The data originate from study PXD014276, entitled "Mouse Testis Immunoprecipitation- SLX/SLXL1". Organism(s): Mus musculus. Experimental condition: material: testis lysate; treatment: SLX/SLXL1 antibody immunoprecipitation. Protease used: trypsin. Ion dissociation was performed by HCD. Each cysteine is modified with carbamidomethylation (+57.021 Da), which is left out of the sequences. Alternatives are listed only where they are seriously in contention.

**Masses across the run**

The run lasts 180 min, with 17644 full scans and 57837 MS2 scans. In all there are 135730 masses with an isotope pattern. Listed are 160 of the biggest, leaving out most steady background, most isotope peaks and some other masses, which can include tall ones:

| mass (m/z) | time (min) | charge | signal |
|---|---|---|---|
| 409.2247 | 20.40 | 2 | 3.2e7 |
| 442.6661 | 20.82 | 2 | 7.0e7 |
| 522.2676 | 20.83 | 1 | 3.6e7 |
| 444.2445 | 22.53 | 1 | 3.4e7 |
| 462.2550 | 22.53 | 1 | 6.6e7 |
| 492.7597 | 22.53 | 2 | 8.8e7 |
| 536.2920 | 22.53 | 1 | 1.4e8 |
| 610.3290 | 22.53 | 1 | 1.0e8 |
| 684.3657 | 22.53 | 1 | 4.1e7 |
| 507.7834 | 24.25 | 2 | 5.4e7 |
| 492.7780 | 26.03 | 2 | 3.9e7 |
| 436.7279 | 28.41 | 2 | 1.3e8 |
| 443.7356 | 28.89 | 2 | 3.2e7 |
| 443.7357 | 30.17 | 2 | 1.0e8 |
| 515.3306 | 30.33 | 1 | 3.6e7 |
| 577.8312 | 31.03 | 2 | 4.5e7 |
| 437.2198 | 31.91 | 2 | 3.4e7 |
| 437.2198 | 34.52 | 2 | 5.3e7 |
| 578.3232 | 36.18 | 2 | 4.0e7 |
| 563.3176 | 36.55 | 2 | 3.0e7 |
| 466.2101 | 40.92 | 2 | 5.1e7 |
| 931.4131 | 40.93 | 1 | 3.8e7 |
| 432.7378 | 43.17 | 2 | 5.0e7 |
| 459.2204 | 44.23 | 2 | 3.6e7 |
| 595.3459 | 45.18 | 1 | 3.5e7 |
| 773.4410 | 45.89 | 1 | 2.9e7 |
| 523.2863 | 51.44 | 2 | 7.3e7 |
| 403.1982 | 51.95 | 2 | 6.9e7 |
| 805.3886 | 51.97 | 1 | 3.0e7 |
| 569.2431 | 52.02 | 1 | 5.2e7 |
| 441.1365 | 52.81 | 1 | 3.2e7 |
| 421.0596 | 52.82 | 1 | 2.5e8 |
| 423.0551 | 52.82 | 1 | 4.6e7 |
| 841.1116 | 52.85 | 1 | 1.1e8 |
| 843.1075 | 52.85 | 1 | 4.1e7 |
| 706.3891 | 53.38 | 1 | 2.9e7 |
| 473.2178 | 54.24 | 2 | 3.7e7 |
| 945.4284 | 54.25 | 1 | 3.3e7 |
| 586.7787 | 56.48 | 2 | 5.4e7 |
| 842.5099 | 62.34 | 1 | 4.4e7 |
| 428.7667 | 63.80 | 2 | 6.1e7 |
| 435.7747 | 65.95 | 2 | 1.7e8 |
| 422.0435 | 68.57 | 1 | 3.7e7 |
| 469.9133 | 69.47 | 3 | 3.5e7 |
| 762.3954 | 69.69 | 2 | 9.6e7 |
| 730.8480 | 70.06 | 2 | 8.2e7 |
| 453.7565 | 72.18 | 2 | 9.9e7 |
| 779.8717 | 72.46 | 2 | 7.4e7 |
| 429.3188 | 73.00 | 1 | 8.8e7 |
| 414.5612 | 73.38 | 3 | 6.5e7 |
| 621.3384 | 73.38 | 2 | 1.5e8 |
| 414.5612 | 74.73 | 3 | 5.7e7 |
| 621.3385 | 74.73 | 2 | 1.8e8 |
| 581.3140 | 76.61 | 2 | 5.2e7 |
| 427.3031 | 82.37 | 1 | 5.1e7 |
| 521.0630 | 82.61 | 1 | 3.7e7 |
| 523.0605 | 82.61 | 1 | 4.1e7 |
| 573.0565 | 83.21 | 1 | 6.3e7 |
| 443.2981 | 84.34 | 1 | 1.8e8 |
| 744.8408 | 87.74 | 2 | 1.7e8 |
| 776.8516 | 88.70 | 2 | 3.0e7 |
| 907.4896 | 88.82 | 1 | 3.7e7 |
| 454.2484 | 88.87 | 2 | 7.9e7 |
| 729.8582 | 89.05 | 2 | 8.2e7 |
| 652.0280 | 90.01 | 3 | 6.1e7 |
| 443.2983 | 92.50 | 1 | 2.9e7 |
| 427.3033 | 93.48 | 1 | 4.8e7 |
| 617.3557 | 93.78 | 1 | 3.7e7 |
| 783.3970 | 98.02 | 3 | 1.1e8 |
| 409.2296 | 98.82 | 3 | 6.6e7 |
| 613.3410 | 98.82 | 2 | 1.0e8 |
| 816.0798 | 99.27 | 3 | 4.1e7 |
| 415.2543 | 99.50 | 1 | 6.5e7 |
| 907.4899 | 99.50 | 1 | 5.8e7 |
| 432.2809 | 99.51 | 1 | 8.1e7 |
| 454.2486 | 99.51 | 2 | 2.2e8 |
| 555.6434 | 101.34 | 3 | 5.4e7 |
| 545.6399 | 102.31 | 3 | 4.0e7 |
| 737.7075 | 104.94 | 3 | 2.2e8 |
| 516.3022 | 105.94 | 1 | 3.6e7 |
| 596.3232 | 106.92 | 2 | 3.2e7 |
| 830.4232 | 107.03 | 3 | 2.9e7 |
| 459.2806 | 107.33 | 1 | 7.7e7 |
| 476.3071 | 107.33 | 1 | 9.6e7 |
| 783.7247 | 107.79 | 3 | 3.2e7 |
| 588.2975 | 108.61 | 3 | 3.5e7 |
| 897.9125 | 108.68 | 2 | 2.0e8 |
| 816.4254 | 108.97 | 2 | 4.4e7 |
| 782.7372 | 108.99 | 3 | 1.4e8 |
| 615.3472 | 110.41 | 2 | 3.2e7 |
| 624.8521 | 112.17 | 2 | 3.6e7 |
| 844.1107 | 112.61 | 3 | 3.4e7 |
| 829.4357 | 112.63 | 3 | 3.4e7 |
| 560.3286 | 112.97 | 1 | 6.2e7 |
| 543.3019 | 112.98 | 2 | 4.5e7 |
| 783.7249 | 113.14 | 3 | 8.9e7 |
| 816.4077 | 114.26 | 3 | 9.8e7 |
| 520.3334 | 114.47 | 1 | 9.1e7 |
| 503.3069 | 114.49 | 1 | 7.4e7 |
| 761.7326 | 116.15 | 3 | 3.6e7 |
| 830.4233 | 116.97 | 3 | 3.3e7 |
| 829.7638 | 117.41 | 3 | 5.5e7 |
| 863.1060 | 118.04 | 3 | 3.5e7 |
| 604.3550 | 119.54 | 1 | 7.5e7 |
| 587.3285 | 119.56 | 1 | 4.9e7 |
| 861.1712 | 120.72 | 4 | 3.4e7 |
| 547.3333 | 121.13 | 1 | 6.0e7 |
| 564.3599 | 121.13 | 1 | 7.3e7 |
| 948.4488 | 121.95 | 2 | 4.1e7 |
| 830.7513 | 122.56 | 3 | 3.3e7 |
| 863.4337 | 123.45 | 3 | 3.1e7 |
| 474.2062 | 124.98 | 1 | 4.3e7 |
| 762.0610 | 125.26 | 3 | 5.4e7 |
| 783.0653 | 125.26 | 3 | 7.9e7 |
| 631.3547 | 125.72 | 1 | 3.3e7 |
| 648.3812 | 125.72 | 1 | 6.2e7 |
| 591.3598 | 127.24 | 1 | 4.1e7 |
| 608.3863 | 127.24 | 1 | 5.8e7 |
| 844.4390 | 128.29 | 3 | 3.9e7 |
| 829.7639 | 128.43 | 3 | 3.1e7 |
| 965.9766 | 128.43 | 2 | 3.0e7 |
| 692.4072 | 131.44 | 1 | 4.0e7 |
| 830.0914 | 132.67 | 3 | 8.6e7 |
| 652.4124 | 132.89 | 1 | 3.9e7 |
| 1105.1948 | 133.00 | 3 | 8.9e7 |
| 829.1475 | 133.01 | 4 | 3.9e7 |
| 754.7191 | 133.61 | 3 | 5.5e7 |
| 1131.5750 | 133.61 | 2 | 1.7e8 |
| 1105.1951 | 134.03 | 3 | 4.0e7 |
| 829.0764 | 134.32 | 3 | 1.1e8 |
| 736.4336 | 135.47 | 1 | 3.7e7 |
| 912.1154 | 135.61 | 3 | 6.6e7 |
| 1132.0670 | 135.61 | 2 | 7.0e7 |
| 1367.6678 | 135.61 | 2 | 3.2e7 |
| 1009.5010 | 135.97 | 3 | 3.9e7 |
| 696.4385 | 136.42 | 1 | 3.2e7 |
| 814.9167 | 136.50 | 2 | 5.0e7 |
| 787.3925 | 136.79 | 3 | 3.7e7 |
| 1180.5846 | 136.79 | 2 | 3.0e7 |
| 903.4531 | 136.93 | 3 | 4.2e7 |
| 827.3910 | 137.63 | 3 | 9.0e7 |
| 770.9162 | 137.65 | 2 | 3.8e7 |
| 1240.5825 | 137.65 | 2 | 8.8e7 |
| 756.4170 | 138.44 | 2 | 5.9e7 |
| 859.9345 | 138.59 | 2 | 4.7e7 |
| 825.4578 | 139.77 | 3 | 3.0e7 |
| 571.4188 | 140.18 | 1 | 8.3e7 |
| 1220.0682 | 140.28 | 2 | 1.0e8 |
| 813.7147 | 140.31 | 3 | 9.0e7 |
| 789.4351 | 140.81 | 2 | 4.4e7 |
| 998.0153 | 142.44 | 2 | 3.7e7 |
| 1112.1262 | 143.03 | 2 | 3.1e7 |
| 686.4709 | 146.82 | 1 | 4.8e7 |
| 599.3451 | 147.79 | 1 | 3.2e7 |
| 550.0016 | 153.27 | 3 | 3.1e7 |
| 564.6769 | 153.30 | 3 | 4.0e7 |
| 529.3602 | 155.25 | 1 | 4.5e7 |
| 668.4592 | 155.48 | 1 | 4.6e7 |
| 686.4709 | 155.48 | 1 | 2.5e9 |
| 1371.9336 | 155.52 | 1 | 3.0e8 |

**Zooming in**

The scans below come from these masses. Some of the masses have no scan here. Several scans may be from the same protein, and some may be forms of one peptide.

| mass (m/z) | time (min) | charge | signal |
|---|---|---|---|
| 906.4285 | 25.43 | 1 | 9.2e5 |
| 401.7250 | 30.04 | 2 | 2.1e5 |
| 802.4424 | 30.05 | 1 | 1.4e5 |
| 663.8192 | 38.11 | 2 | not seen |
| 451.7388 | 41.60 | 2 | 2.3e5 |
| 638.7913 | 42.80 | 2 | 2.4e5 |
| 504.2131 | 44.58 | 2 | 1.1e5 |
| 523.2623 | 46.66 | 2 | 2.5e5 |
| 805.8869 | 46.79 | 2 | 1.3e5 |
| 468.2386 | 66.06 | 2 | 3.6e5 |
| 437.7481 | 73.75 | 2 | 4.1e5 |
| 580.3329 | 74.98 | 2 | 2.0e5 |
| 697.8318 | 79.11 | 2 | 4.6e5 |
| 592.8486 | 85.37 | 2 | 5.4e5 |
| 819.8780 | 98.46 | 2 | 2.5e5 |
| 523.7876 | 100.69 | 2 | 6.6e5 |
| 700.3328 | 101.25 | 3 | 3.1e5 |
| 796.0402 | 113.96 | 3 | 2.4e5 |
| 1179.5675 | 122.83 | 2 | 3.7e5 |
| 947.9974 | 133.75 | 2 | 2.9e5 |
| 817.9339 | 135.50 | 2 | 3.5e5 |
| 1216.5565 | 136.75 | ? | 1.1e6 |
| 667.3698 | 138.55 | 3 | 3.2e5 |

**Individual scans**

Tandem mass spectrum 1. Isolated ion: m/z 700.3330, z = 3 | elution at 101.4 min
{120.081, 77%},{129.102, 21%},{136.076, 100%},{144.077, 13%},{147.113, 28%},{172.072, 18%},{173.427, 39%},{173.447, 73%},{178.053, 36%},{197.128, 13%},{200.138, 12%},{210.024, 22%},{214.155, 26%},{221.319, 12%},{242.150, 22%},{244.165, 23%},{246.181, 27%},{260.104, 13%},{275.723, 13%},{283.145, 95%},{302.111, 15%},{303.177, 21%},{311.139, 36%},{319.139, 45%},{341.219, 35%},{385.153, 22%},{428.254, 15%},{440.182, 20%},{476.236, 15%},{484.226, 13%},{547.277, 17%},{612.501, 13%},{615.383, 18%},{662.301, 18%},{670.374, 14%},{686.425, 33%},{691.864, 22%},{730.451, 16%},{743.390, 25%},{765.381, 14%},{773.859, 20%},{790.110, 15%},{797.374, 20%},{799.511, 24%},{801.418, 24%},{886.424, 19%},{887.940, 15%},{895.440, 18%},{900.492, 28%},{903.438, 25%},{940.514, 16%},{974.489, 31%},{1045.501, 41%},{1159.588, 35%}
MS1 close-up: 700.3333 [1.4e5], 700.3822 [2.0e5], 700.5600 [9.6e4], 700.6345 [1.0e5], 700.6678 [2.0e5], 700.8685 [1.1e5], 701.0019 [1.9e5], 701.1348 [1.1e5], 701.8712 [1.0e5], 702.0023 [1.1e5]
Explained peaks:
ion	m/z
y1+ +K	147.113
y2+ +V	246.181
y4+ +DD	476.236
y5+ +A	547.277
y6+ +D	662.301
y8+ +LQ	903.438
y9+ +A	974.489
y10+ +A	1045.501
y14++	773.859
b2+ +YF	311.139
b3+ +E	440.182
y1-H2O+	129.102
y8-NH3+	886.424
a2+	283.145
immonium F	120.081
immonium Y	136.076
Candidate sequences:
1) YFEIEDEKAALQDADDVK	very high, 99%

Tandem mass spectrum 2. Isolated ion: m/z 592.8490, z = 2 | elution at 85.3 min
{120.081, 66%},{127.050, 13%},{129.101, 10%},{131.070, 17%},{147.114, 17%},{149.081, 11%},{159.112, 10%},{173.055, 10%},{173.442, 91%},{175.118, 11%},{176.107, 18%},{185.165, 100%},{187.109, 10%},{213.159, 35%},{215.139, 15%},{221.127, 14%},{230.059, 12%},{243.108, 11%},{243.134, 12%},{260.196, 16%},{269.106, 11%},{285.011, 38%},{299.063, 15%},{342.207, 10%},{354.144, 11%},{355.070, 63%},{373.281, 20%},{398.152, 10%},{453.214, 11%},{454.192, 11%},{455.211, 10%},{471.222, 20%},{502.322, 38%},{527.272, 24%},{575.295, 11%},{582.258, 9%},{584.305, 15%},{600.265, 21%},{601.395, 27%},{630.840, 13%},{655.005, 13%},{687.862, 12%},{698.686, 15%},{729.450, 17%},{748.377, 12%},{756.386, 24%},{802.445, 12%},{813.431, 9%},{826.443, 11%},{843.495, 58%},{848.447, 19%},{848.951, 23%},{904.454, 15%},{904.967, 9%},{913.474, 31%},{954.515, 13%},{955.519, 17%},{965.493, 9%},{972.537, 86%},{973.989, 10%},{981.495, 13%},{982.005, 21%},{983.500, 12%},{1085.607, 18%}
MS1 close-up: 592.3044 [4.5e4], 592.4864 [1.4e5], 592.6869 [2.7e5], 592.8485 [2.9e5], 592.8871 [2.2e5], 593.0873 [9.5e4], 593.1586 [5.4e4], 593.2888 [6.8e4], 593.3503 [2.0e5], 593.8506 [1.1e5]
Explained peaks:
ion	m/z
y1+ +K	147.114
y2+ +L	260.196
y3+ +I	373.281
y4+ +E	502.322
y5+ +V	601.395
y6+ +Q	729.450
y7+ +N	843.495
y8+ +E	972.537
y9+ +L	1085.607
b2+ +VL	213.159
b3+ +E	342.207
b5+ +NQ	584.305
y1-H2O+	129.101
y8-H2O+	954.515
y8-NH3+	955.519
a2+	185.165
internal ENQV	471.222
Candidate sequences:
1) VLENQVEILK	very high, 99%

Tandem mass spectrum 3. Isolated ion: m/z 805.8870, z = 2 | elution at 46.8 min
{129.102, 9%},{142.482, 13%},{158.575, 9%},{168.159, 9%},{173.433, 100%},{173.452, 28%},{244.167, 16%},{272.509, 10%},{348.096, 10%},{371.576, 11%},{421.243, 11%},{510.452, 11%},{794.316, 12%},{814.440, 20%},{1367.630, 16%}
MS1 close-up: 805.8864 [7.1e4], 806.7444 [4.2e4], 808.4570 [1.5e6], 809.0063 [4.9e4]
Explained peaks:
ion	m/z
y2+ +PK	244.167
y8+	814.440
b13+	1367.630
y1-H2O+	129.102
Candidate sequences:
1) SQEDISHPESTGVPK	low, 60%

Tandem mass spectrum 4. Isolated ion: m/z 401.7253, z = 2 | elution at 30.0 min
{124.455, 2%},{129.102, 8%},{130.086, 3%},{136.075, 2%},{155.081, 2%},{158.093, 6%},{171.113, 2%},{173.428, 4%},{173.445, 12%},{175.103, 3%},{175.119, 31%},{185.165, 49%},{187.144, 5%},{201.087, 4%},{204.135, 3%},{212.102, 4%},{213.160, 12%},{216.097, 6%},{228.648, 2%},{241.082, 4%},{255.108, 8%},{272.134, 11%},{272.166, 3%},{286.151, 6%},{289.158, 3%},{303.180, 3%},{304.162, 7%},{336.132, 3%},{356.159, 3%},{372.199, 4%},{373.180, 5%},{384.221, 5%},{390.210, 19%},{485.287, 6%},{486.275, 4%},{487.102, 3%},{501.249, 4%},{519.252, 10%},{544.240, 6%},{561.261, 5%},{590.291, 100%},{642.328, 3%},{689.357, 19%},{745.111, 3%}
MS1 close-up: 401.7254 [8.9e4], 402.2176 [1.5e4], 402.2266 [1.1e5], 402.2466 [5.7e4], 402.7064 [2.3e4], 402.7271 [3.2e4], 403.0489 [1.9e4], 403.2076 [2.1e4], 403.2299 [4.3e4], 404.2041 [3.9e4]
Explained peaks:
ion	m/z
y1+ +R	175.119
y2+ +Q	303.180
y3+ +S	390.210
y4+ +E	519.252
y5+ +A	590.291
y6+ +V	689.357
b2+ +LV	213.160
y1-NH3+	158.093
y2-NH3+	286.151
y3-H2O+	372.199
y3-NH3+	373.180
a2+	185.165
internal VA	171.113
internal AE	201.087
internal SQ	216.097
Candidate sequences:
1) LVAESQR	very high, 99%

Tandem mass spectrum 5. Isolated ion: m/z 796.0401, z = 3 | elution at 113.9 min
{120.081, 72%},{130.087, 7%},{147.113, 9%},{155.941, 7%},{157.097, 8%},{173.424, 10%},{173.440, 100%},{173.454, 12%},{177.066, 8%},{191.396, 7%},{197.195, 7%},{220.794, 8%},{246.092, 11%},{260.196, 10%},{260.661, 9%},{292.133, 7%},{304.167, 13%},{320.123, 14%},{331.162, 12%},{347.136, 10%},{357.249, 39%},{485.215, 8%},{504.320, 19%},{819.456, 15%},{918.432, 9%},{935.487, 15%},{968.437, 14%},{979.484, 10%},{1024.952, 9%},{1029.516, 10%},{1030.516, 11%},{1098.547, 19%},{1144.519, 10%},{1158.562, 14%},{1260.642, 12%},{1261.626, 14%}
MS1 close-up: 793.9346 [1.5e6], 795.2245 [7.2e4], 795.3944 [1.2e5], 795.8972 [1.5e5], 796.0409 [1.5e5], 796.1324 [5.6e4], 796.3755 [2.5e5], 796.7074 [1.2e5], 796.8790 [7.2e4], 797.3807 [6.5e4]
Explained peaks:
ion	m/z
y1+ +K	147.113
y2+ +L	260.196
y3+ +P	357.249
y4+ +F	504.320
y7+ +SEV	819.456
y8+ +C	979.484
y17++	968.437
b2+ +VG	157.097
b3+ +F	304.167
y1-NH3+	130.087
internal TQT	331.162
immonium F	120.081
Candidate sequences:
1) VGFFTSDHATQTDCSEVFPLK	high, 90%

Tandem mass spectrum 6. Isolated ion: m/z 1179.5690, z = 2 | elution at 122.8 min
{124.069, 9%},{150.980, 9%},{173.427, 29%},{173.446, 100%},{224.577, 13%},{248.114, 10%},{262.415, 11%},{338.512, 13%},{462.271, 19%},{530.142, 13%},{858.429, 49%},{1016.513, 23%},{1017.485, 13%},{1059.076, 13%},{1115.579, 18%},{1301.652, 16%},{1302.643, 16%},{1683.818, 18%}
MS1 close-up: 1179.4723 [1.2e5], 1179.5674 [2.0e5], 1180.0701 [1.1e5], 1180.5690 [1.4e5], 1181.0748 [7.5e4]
Explained peaks:
ion	m/z
y4+	462.271
y8+	858.429
y10+ +GT	1016.513
y11+ +V	1115.579
y12+ +W	1301.652
y16+	1683.818
Candidate sequences:
1) MEEATLPEGVWVGTPPSDVSTR	high, 90%

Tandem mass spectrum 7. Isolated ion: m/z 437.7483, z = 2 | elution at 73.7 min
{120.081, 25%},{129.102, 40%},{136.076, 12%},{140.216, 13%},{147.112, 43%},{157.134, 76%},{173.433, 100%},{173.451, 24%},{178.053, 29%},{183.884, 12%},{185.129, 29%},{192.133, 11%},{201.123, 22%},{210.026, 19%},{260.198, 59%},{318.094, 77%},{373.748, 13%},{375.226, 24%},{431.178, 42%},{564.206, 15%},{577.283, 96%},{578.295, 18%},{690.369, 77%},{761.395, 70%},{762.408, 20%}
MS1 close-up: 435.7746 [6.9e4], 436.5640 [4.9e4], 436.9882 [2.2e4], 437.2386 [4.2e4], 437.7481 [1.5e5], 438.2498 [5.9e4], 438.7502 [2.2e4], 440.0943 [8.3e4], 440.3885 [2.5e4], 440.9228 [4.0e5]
Explained peaks:
ion	m/z
y1+ +K	147.112
y2+ +L	260.198
y3+ +D	375.226
y5+ +SD	577.283
y6+ +I	690.369
y7+ +A	761.395
b2+ +LA	185.129
y1-H2O+	129.102
a2+	157.134
internal IS	201.123
internal SDD	318.094
internal ISDD	431.178
Candidate sequences:
1) LAISDDLK	very high, 99%

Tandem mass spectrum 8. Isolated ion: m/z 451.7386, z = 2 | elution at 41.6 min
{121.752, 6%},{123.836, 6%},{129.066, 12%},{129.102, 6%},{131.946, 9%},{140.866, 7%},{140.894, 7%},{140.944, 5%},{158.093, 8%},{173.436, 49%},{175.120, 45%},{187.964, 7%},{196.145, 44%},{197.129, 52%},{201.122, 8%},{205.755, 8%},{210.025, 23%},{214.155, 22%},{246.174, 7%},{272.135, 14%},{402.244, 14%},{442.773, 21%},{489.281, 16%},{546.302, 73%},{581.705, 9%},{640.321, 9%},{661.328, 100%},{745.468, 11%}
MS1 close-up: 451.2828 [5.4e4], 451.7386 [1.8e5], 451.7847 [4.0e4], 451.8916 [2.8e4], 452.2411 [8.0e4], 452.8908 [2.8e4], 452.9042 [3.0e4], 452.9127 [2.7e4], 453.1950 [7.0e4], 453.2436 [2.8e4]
Explained peaks:
ion	m/z
y1+ +R	175.120
y3+ +LN	402.244
y4+ +S	489.281
y5+ +G	546.302
y6+ +D	661.328
y1-NH3+	158.093
y2-NH3+	272.135
a2+	214.155
internal SL	201.122
Candidate sequences:
1) QIDGSLNR	very high, 99%

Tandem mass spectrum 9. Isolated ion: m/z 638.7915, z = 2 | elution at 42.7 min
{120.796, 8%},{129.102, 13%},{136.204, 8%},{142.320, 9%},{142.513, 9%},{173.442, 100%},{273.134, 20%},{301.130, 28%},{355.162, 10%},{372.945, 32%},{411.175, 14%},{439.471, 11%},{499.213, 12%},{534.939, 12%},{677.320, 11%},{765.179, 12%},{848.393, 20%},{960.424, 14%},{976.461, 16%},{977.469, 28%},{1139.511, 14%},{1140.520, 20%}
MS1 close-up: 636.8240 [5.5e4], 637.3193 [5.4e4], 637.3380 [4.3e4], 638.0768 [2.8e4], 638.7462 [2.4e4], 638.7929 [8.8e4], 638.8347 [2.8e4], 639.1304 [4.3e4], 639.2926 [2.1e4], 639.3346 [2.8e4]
Explained peaks:
ion	m/z
y7+	848.393
y8+ +Q	976.461
y9+ +Y	1139.511
b2+ +HY	301.130
b3-H2O+	411.175
a2+	273.134
Candidate sequences:
1) HYQQGEDIMR	high, 90%

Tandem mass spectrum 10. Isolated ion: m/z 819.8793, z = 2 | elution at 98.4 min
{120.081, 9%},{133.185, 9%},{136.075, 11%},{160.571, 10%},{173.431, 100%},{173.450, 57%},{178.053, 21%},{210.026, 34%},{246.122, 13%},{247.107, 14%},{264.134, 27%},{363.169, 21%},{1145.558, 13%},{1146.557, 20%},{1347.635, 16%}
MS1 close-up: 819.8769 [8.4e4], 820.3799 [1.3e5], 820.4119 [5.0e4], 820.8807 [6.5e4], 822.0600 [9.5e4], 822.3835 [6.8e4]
Explained peaks:
ion	m/z
y10+	1145.558
y12+ +AM	1347.635
b3+ +QYA	363.169
a2+	264.134
immonium F	120.081
immonium Y	136.075
Candidate sequences:
1) QYAMTGDTSFNYIK	low, 60%

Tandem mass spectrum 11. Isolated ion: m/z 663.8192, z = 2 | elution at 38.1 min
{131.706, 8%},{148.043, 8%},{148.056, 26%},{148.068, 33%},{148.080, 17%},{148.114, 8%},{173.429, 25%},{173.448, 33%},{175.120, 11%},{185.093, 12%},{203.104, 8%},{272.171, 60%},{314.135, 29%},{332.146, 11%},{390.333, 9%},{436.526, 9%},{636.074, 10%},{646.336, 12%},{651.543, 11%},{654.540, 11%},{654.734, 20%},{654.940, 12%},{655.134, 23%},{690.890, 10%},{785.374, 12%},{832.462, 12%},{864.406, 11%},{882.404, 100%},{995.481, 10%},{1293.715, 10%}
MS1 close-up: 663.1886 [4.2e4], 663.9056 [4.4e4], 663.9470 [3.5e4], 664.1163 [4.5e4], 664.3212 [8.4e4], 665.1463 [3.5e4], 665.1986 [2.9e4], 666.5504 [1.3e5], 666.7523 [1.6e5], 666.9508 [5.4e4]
Explained peaks:
ion	m/z
y1+ +R	175.120
y8+	882.404
y9+ +I	995.481
b2+ +TT	203.104
b3+ +E	332.146
y8-H2O+	864.406
b2-H2O+	185.093
b3-H2O+	314.135
Candidate sequences:
1) TTEIPGSEEHAR	high, 90%

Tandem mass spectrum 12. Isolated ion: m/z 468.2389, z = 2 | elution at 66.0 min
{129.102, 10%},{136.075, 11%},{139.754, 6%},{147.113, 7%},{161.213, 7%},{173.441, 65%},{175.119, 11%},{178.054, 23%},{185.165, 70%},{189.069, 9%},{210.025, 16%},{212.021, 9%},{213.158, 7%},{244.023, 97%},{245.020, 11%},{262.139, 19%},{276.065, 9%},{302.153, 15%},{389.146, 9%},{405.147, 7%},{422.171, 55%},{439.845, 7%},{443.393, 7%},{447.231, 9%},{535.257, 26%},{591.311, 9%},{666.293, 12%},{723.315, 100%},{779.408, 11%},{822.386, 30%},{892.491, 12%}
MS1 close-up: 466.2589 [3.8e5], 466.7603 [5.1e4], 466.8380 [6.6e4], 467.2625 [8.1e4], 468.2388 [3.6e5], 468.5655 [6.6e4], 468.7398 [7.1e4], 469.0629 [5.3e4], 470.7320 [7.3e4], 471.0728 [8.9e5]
Explained peaks:
ion	m/z
y1+ +K	147.113
y2+ +D	262.139
y3+ +C	422.171
y4+ +L	535.257
y5+ +M	666.293
y6+ +G	723.315
y7+ +V	822.386
b2+ +IV	213.158
y1-H2O+	129.102
y3-NH3+	405.147
a2+	185.165
internal GM	189.069
internal CD	276.065
internal GML	302.153
internal LCD	389.146
Candidate sequences:
1) IVGMLCDK	very high, 99%

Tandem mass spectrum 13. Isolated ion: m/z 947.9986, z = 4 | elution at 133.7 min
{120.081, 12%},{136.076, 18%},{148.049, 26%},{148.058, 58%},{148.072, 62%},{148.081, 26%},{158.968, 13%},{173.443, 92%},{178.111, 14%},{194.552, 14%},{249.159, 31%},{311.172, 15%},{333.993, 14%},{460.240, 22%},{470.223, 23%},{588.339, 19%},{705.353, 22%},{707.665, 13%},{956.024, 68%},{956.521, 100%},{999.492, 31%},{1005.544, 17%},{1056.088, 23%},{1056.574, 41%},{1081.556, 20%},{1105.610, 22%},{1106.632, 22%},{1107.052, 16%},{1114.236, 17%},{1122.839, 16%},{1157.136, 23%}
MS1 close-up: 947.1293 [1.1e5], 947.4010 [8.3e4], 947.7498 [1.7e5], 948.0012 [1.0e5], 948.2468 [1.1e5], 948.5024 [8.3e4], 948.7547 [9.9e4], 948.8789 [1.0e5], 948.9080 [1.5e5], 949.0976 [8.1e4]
Explained peaks:
ion	m/z
y4+	460.240
y5+ +K	588.339
y17++	956.024
y18++ +V	1005.544
y19++ +T	1056.088
y20++ +V	1105.610
b7+	705.353
a2+	249.159
internal AAAP	311.172
internal PATAE	470.223
immonium F	120.081
immonium Y	136.076
y17++ M+1	956.521
Candidate sequences:
1) YINTAAAPATTATETTVTVPATAEIFTHLLEKPSEK selected as M+1	low, 60%

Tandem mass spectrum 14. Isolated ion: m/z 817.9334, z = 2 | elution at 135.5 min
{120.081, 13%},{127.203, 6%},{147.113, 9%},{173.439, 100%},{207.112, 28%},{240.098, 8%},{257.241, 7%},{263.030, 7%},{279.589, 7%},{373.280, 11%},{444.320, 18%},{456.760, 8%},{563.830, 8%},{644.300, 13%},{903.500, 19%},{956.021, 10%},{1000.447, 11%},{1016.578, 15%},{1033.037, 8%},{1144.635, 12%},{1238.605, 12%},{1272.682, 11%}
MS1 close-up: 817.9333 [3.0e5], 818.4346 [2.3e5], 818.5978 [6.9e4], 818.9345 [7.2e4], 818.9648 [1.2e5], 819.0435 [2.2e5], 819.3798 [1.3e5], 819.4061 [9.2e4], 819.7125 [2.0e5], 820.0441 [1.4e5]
Explained peaks:
ion	m/z
y1+ +K	147.113
y3+ +II	373.280
y4+ +A	444.320
y8+	903.500
y9+ +L	1016.578
y10+ +Q	1144.635
y11+ +Q	1272.682
a2+	207.112
immonium F	120.081
Candidate sequences:
1) SFQQQLCDAIAIIK	very high, 99%

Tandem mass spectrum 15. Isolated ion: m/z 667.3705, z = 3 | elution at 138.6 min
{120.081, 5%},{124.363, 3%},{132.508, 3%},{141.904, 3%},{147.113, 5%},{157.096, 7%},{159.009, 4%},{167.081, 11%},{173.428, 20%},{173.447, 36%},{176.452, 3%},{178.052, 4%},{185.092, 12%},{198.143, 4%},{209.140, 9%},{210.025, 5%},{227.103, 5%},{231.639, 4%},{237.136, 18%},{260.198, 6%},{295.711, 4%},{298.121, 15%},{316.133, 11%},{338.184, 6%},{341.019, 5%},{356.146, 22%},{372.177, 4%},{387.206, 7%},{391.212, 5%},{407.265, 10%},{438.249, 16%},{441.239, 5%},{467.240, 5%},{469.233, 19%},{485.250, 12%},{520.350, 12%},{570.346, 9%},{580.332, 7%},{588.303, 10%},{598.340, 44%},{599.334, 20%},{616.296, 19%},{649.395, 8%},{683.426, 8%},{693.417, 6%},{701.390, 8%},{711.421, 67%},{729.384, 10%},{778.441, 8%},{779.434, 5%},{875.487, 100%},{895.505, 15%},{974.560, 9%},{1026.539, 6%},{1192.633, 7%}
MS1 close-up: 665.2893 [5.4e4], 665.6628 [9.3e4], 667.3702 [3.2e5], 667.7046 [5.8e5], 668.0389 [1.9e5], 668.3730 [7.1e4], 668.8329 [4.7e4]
Explained peaks:
ion	m/z
y1+ +K	147.113
y2+ +L	260.198
y3+ +F	407.265
y4+ +L	520.350
y5+ +E	649.395
y6+ +E	778.441
y7+ +P	875.487
y7++	438.249
y8+ +V	974.560
y10+ +SM	1192.633
b2+ +HV	237.136
b3+ +T	338.184
b4+ +F	485.250
b5+ +L	598.340
b6+ +L	711.421
b8+ +PS	895.505
b9+ +M	1026.539
y10-NH3++	588.303
b4-H2O+	467.240
b5-H2O+	580.332
b6-H2O+	693.417
a2+	209.140
a5+	570.346
a6+	683.426
internal PS-CO	157.096
internal PS-H2O	167.081
internal PS	185.092
internal PE	227.103
internal PSM-H2O	298.121
internal PSM	316.133
internal PEE	356.146
internal EEL	372.177
internal PEEL	469.233
internal PEELF	616.296
internal PEELFL	729.384
immonium F	120.081
Candidate sequences:
1) HVTFLLPSMVPEELFLK	very high, 99%

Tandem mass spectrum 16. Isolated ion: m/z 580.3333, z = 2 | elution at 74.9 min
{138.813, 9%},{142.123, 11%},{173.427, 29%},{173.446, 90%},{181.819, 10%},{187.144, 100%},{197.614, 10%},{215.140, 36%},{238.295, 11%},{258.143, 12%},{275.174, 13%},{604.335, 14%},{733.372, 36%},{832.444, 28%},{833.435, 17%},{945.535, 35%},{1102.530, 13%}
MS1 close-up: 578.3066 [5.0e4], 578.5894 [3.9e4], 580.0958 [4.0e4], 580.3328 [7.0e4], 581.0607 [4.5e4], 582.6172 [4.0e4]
Explained peaks:
ion	m/z
y2+ +QK	275.174
y5+ +SEI	604.335
y6+ +E	733.372
y7+ +V	832.444
y8+ +L	945.535
b2+ +TI	215.140
y2-NH3+	258.143
a2+	187.144
Candidate sequences:
1) TILVESEIQK	very high, 99%

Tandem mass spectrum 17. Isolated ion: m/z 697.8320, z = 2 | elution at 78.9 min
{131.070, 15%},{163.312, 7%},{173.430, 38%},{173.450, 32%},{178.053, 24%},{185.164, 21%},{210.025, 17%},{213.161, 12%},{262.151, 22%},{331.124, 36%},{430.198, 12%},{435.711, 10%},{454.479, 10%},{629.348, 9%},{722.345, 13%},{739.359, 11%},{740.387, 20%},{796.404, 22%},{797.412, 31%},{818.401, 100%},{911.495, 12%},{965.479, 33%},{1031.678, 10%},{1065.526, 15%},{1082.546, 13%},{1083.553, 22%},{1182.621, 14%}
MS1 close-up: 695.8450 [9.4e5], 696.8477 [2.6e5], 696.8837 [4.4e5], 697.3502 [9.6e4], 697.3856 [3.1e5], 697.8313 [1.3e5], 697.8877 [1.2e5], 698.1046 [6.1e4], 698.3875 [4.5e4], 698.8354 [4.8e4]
Explained peaks:
ion	m/z
y2+ +SR	262.151
y8+	818.401
y9+ +F	965.479
b3+ +SDQ	331.124
b4+ +V	430.198
Candidate sequences:
1) SDQVFPGVTSDSR	high, 90%

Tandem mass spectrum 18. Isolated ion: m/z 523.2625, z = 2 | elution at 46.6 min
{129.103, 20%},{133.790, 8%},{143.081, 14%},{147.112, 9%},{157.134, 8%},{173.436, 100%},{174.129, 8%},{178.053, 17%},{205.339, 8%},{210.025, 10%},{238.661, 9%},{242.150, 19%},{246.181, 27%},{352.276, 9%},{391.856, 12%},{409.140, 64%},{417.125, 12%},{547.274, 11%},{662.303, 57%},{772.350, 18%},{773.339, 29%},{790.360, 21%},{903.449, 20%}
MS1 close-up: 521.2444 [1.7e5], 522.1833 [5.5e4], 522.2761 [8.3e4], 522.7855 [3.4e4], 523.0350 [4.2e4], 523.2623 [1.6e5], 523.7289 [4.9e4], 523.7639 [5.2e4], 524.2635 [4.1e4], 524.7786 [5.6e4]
Relative to scan 1, the neutral mass is about 1053.47 Da lighter. Recurring here: scan 1's y1+, y2+, y5+, y6+ and y8+.
Explained peaks:
ion	m/z
y1+ +K	147.112
y2+ +V	246.181
y5+ +ADD	547.274
y6+ +D	662.303
y7+ +Q	790.360
y8+ +L	903.449
b2+ +AA	143.081
y1-H2O+	129.103
y7-H2O+	772.350
y7-NH3+	773.339
internal LQ	242.150
internal DADD	417.125
Candidate sequences:
1) AALQDADDVK	very high, 99%

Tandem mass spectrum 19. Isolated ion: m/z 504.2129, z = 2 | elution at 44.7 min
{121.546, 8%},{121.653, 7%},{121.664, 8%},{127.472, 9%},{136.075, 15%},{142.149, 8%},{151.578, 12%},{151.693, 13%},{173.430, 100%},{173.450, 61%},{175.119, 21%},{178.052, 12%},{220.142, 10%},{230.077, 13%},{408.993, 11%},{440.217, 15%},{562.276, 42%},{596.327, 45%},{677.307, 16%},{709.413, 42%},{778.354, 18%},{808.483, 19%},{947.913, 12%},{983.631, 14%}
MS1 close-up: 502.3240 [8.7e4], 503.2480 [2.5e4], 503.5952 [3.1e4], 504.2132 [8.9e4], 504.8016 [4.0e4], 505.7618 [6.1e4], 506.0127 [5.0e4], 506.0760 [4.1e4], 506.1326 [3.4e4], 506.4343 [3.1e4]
Explained peaks:
ion	m/z
y1+ +R	175.119
y4+ +SWN	562.276
y5+ +D	677.307
y6+ +T	778.354
b2+ +DN	230.077
Candidate sequences:
1) DNTDSWNR	very high, 99%

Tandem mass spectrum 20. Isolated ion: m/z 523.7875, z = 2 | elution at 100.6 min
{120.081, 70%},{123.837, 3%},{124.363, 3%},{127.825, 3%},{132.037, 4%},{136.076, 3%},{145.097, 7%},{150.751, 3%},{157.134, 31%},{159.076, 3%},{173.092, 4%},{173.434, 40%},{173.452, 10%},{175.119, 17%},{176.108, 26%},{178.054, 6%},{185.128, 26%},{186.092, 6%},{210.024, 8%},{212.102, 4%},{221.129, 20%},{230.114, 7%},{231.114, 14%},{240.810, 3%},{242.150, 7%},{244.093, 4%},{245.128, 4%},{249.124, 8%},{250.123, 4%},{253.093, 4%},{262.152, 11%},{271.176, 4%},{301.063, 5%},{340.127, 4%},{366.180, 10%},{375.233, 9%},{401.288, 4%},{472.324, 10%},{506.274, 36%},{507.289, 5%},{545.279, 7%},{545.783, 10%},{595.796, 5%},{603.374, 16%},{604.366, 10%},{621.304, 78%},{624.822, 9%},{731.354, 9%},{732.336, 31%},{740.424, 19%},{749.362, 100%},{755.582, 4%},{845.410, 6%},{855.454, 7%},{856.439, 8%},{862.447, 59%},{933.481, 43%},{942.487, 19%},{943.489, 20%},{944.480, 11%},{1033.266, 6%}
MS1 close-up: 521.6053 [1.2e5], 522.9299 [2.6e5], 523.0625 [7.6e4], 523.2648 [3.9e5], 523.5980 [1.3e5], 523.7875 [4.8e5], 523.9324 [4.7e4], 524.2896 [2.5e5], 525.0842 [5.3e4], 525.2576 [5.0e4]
Explained peaks:
ion	m/z
y1+ +R	175.119
y2+ +S	262.152
y3+ +I	375.233
y4+ +M	506.274
y5+ +D	621.304
y6+ +Q	749.362
y7+ +I	862.447
y8+ +A	933.481
b2+ +LA	185.128
y2-NH3+	245.128
y6-H2O+	731.354
y6-NH3+	732.336
y6-H2O++	366.180
a2+	157.134
internal IQ	242.150
internal QD	244.093
Candidate sequences:
1) LAIQDMISR	very high, 99%
Likely co-fragmented peptide: FTAGTFSDHMALLR, charge 3, m/z 522.93; its peaks: b2+ 249.124, y3+ 401.288, y4+ 472.324, y6+ 740.424, y7+ 855.454, y8+ 942.487

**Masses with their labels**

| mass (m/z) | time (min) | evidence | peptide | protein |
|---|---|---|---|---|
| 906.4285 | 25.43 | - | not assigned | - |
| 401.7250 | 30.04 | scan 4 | LVAESQR | Phkb (or a close relative) |
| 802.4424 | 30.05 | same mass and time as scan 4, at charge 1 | LVAESQR | Phkb (or a close relative) |
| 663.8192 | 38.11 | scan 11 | TTEIPGSEEHAR | Fam170a |
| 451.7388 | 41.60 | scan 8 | QIDGSLNR | Phkb |
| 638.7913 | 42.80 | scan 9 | HYQQGEDIMR | RIKEN cDNA 4921504E06 gene (Q8CET2) |
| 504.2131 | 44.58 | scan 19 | DNTDSWNR | RIKEN cDNA 4921504E06 gene (Q8CET2) |
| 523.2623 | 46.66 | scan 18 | AALQDADDVK | RIKEN cDNA 4921504E06 gene (Q8CET2) |
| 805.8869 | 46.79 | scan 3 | SQEDISHPESTGVPK (uncertain) | Fam170a, if the peptide is right |
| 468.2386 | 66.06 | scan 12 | IVGMLCDK | RIKEN cDNA 4921504E06 gene (Q8CET2) |
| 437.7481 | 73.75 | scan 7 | LAISDDLK | RIKEN cDNA 4921504E06 gene (Q8CET2) |
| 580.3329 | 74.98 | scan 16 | TILVESEIQK | Ccdc60 |
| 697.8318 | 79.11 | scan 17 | SDQVFPGVTSDSR | RIKEN cDNA 4921504E06 gene (Q8CET2) |
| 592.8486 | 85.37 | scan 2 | VLENQVEILK | RIKEN cDNA 4921504E06 gene (Q8CET2) |
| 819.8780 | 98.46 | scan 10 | QYAMTGDTSFNYIK (uncertain) | RIKEN cDNA 4921504E06 gene (Q8CET2), if the peptide is right |
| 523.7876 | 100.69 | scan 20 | LAIQDMISR | RIKEN cDNA 4921504E06 gene (Q8CET2) |
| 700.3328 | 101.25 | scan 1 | YFEIEDEKAALQDADDVK | RIKEN cDNA 4921504E06 gene (Q8CET2) |
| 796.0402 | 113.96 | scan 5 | VGFFTSDHATQTDCSEVFPLK | RIKEN cDNA 4921504E06 gene (Q8CET2) |
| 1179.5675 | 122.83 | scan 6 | MEEATLPEGVWVGTPPSDVSTR | Fam170a |
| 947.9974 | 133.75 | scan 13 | YINTAAAPATTATETTVTVPATAEIFTHLLEKPSEK selected as M+1 (uncertain) | RIKEN cDNA 4921504E06 gene (Q8CET2), if the peptide is right |
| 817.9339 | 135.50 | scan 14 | SFQQQLCDAIAIIK | RIKEN cDNA 4921504E06 gene (Q8CET2) |
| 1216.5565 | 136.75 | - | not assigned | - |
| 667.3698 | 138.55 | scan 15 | HVTFLLPSMVPEELFLK | RIKEN cDNA 4921504E06 gene (Q8CET2) |

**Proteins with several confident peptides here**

- Scans 1, 2, 5, 7, 9, 12, 14, 15, 17, 18, 19 and 20: 12 peptides of RIKEN cDNA 4921504E06 gene (4921504E06Rik, Q8CET2). These scans cover residues 37-65, 107-114, 121-130, 132-145, 151-168, 287-295, 399-415, 426-435 and 535-555 of its 560 residues. Scans 10 and 13 may belong here too.
- Scans 4 and 8: 2 peptides of Phosphorylase b kinase regulatory subunit beta (Phkb, Q7TSH2). These scans cover residues 491-497 and 921-928 of its 1085 residues. 1 of the peptides could also come from a close relative.
- Scans 6 and 11: 2 peptides of Family with sequence similarity 170, member A (Fam170a, A0A494BAQ9). These scans cover residues 154-175 and 322-333 of its 370 residues. Scan 3 may belong here too.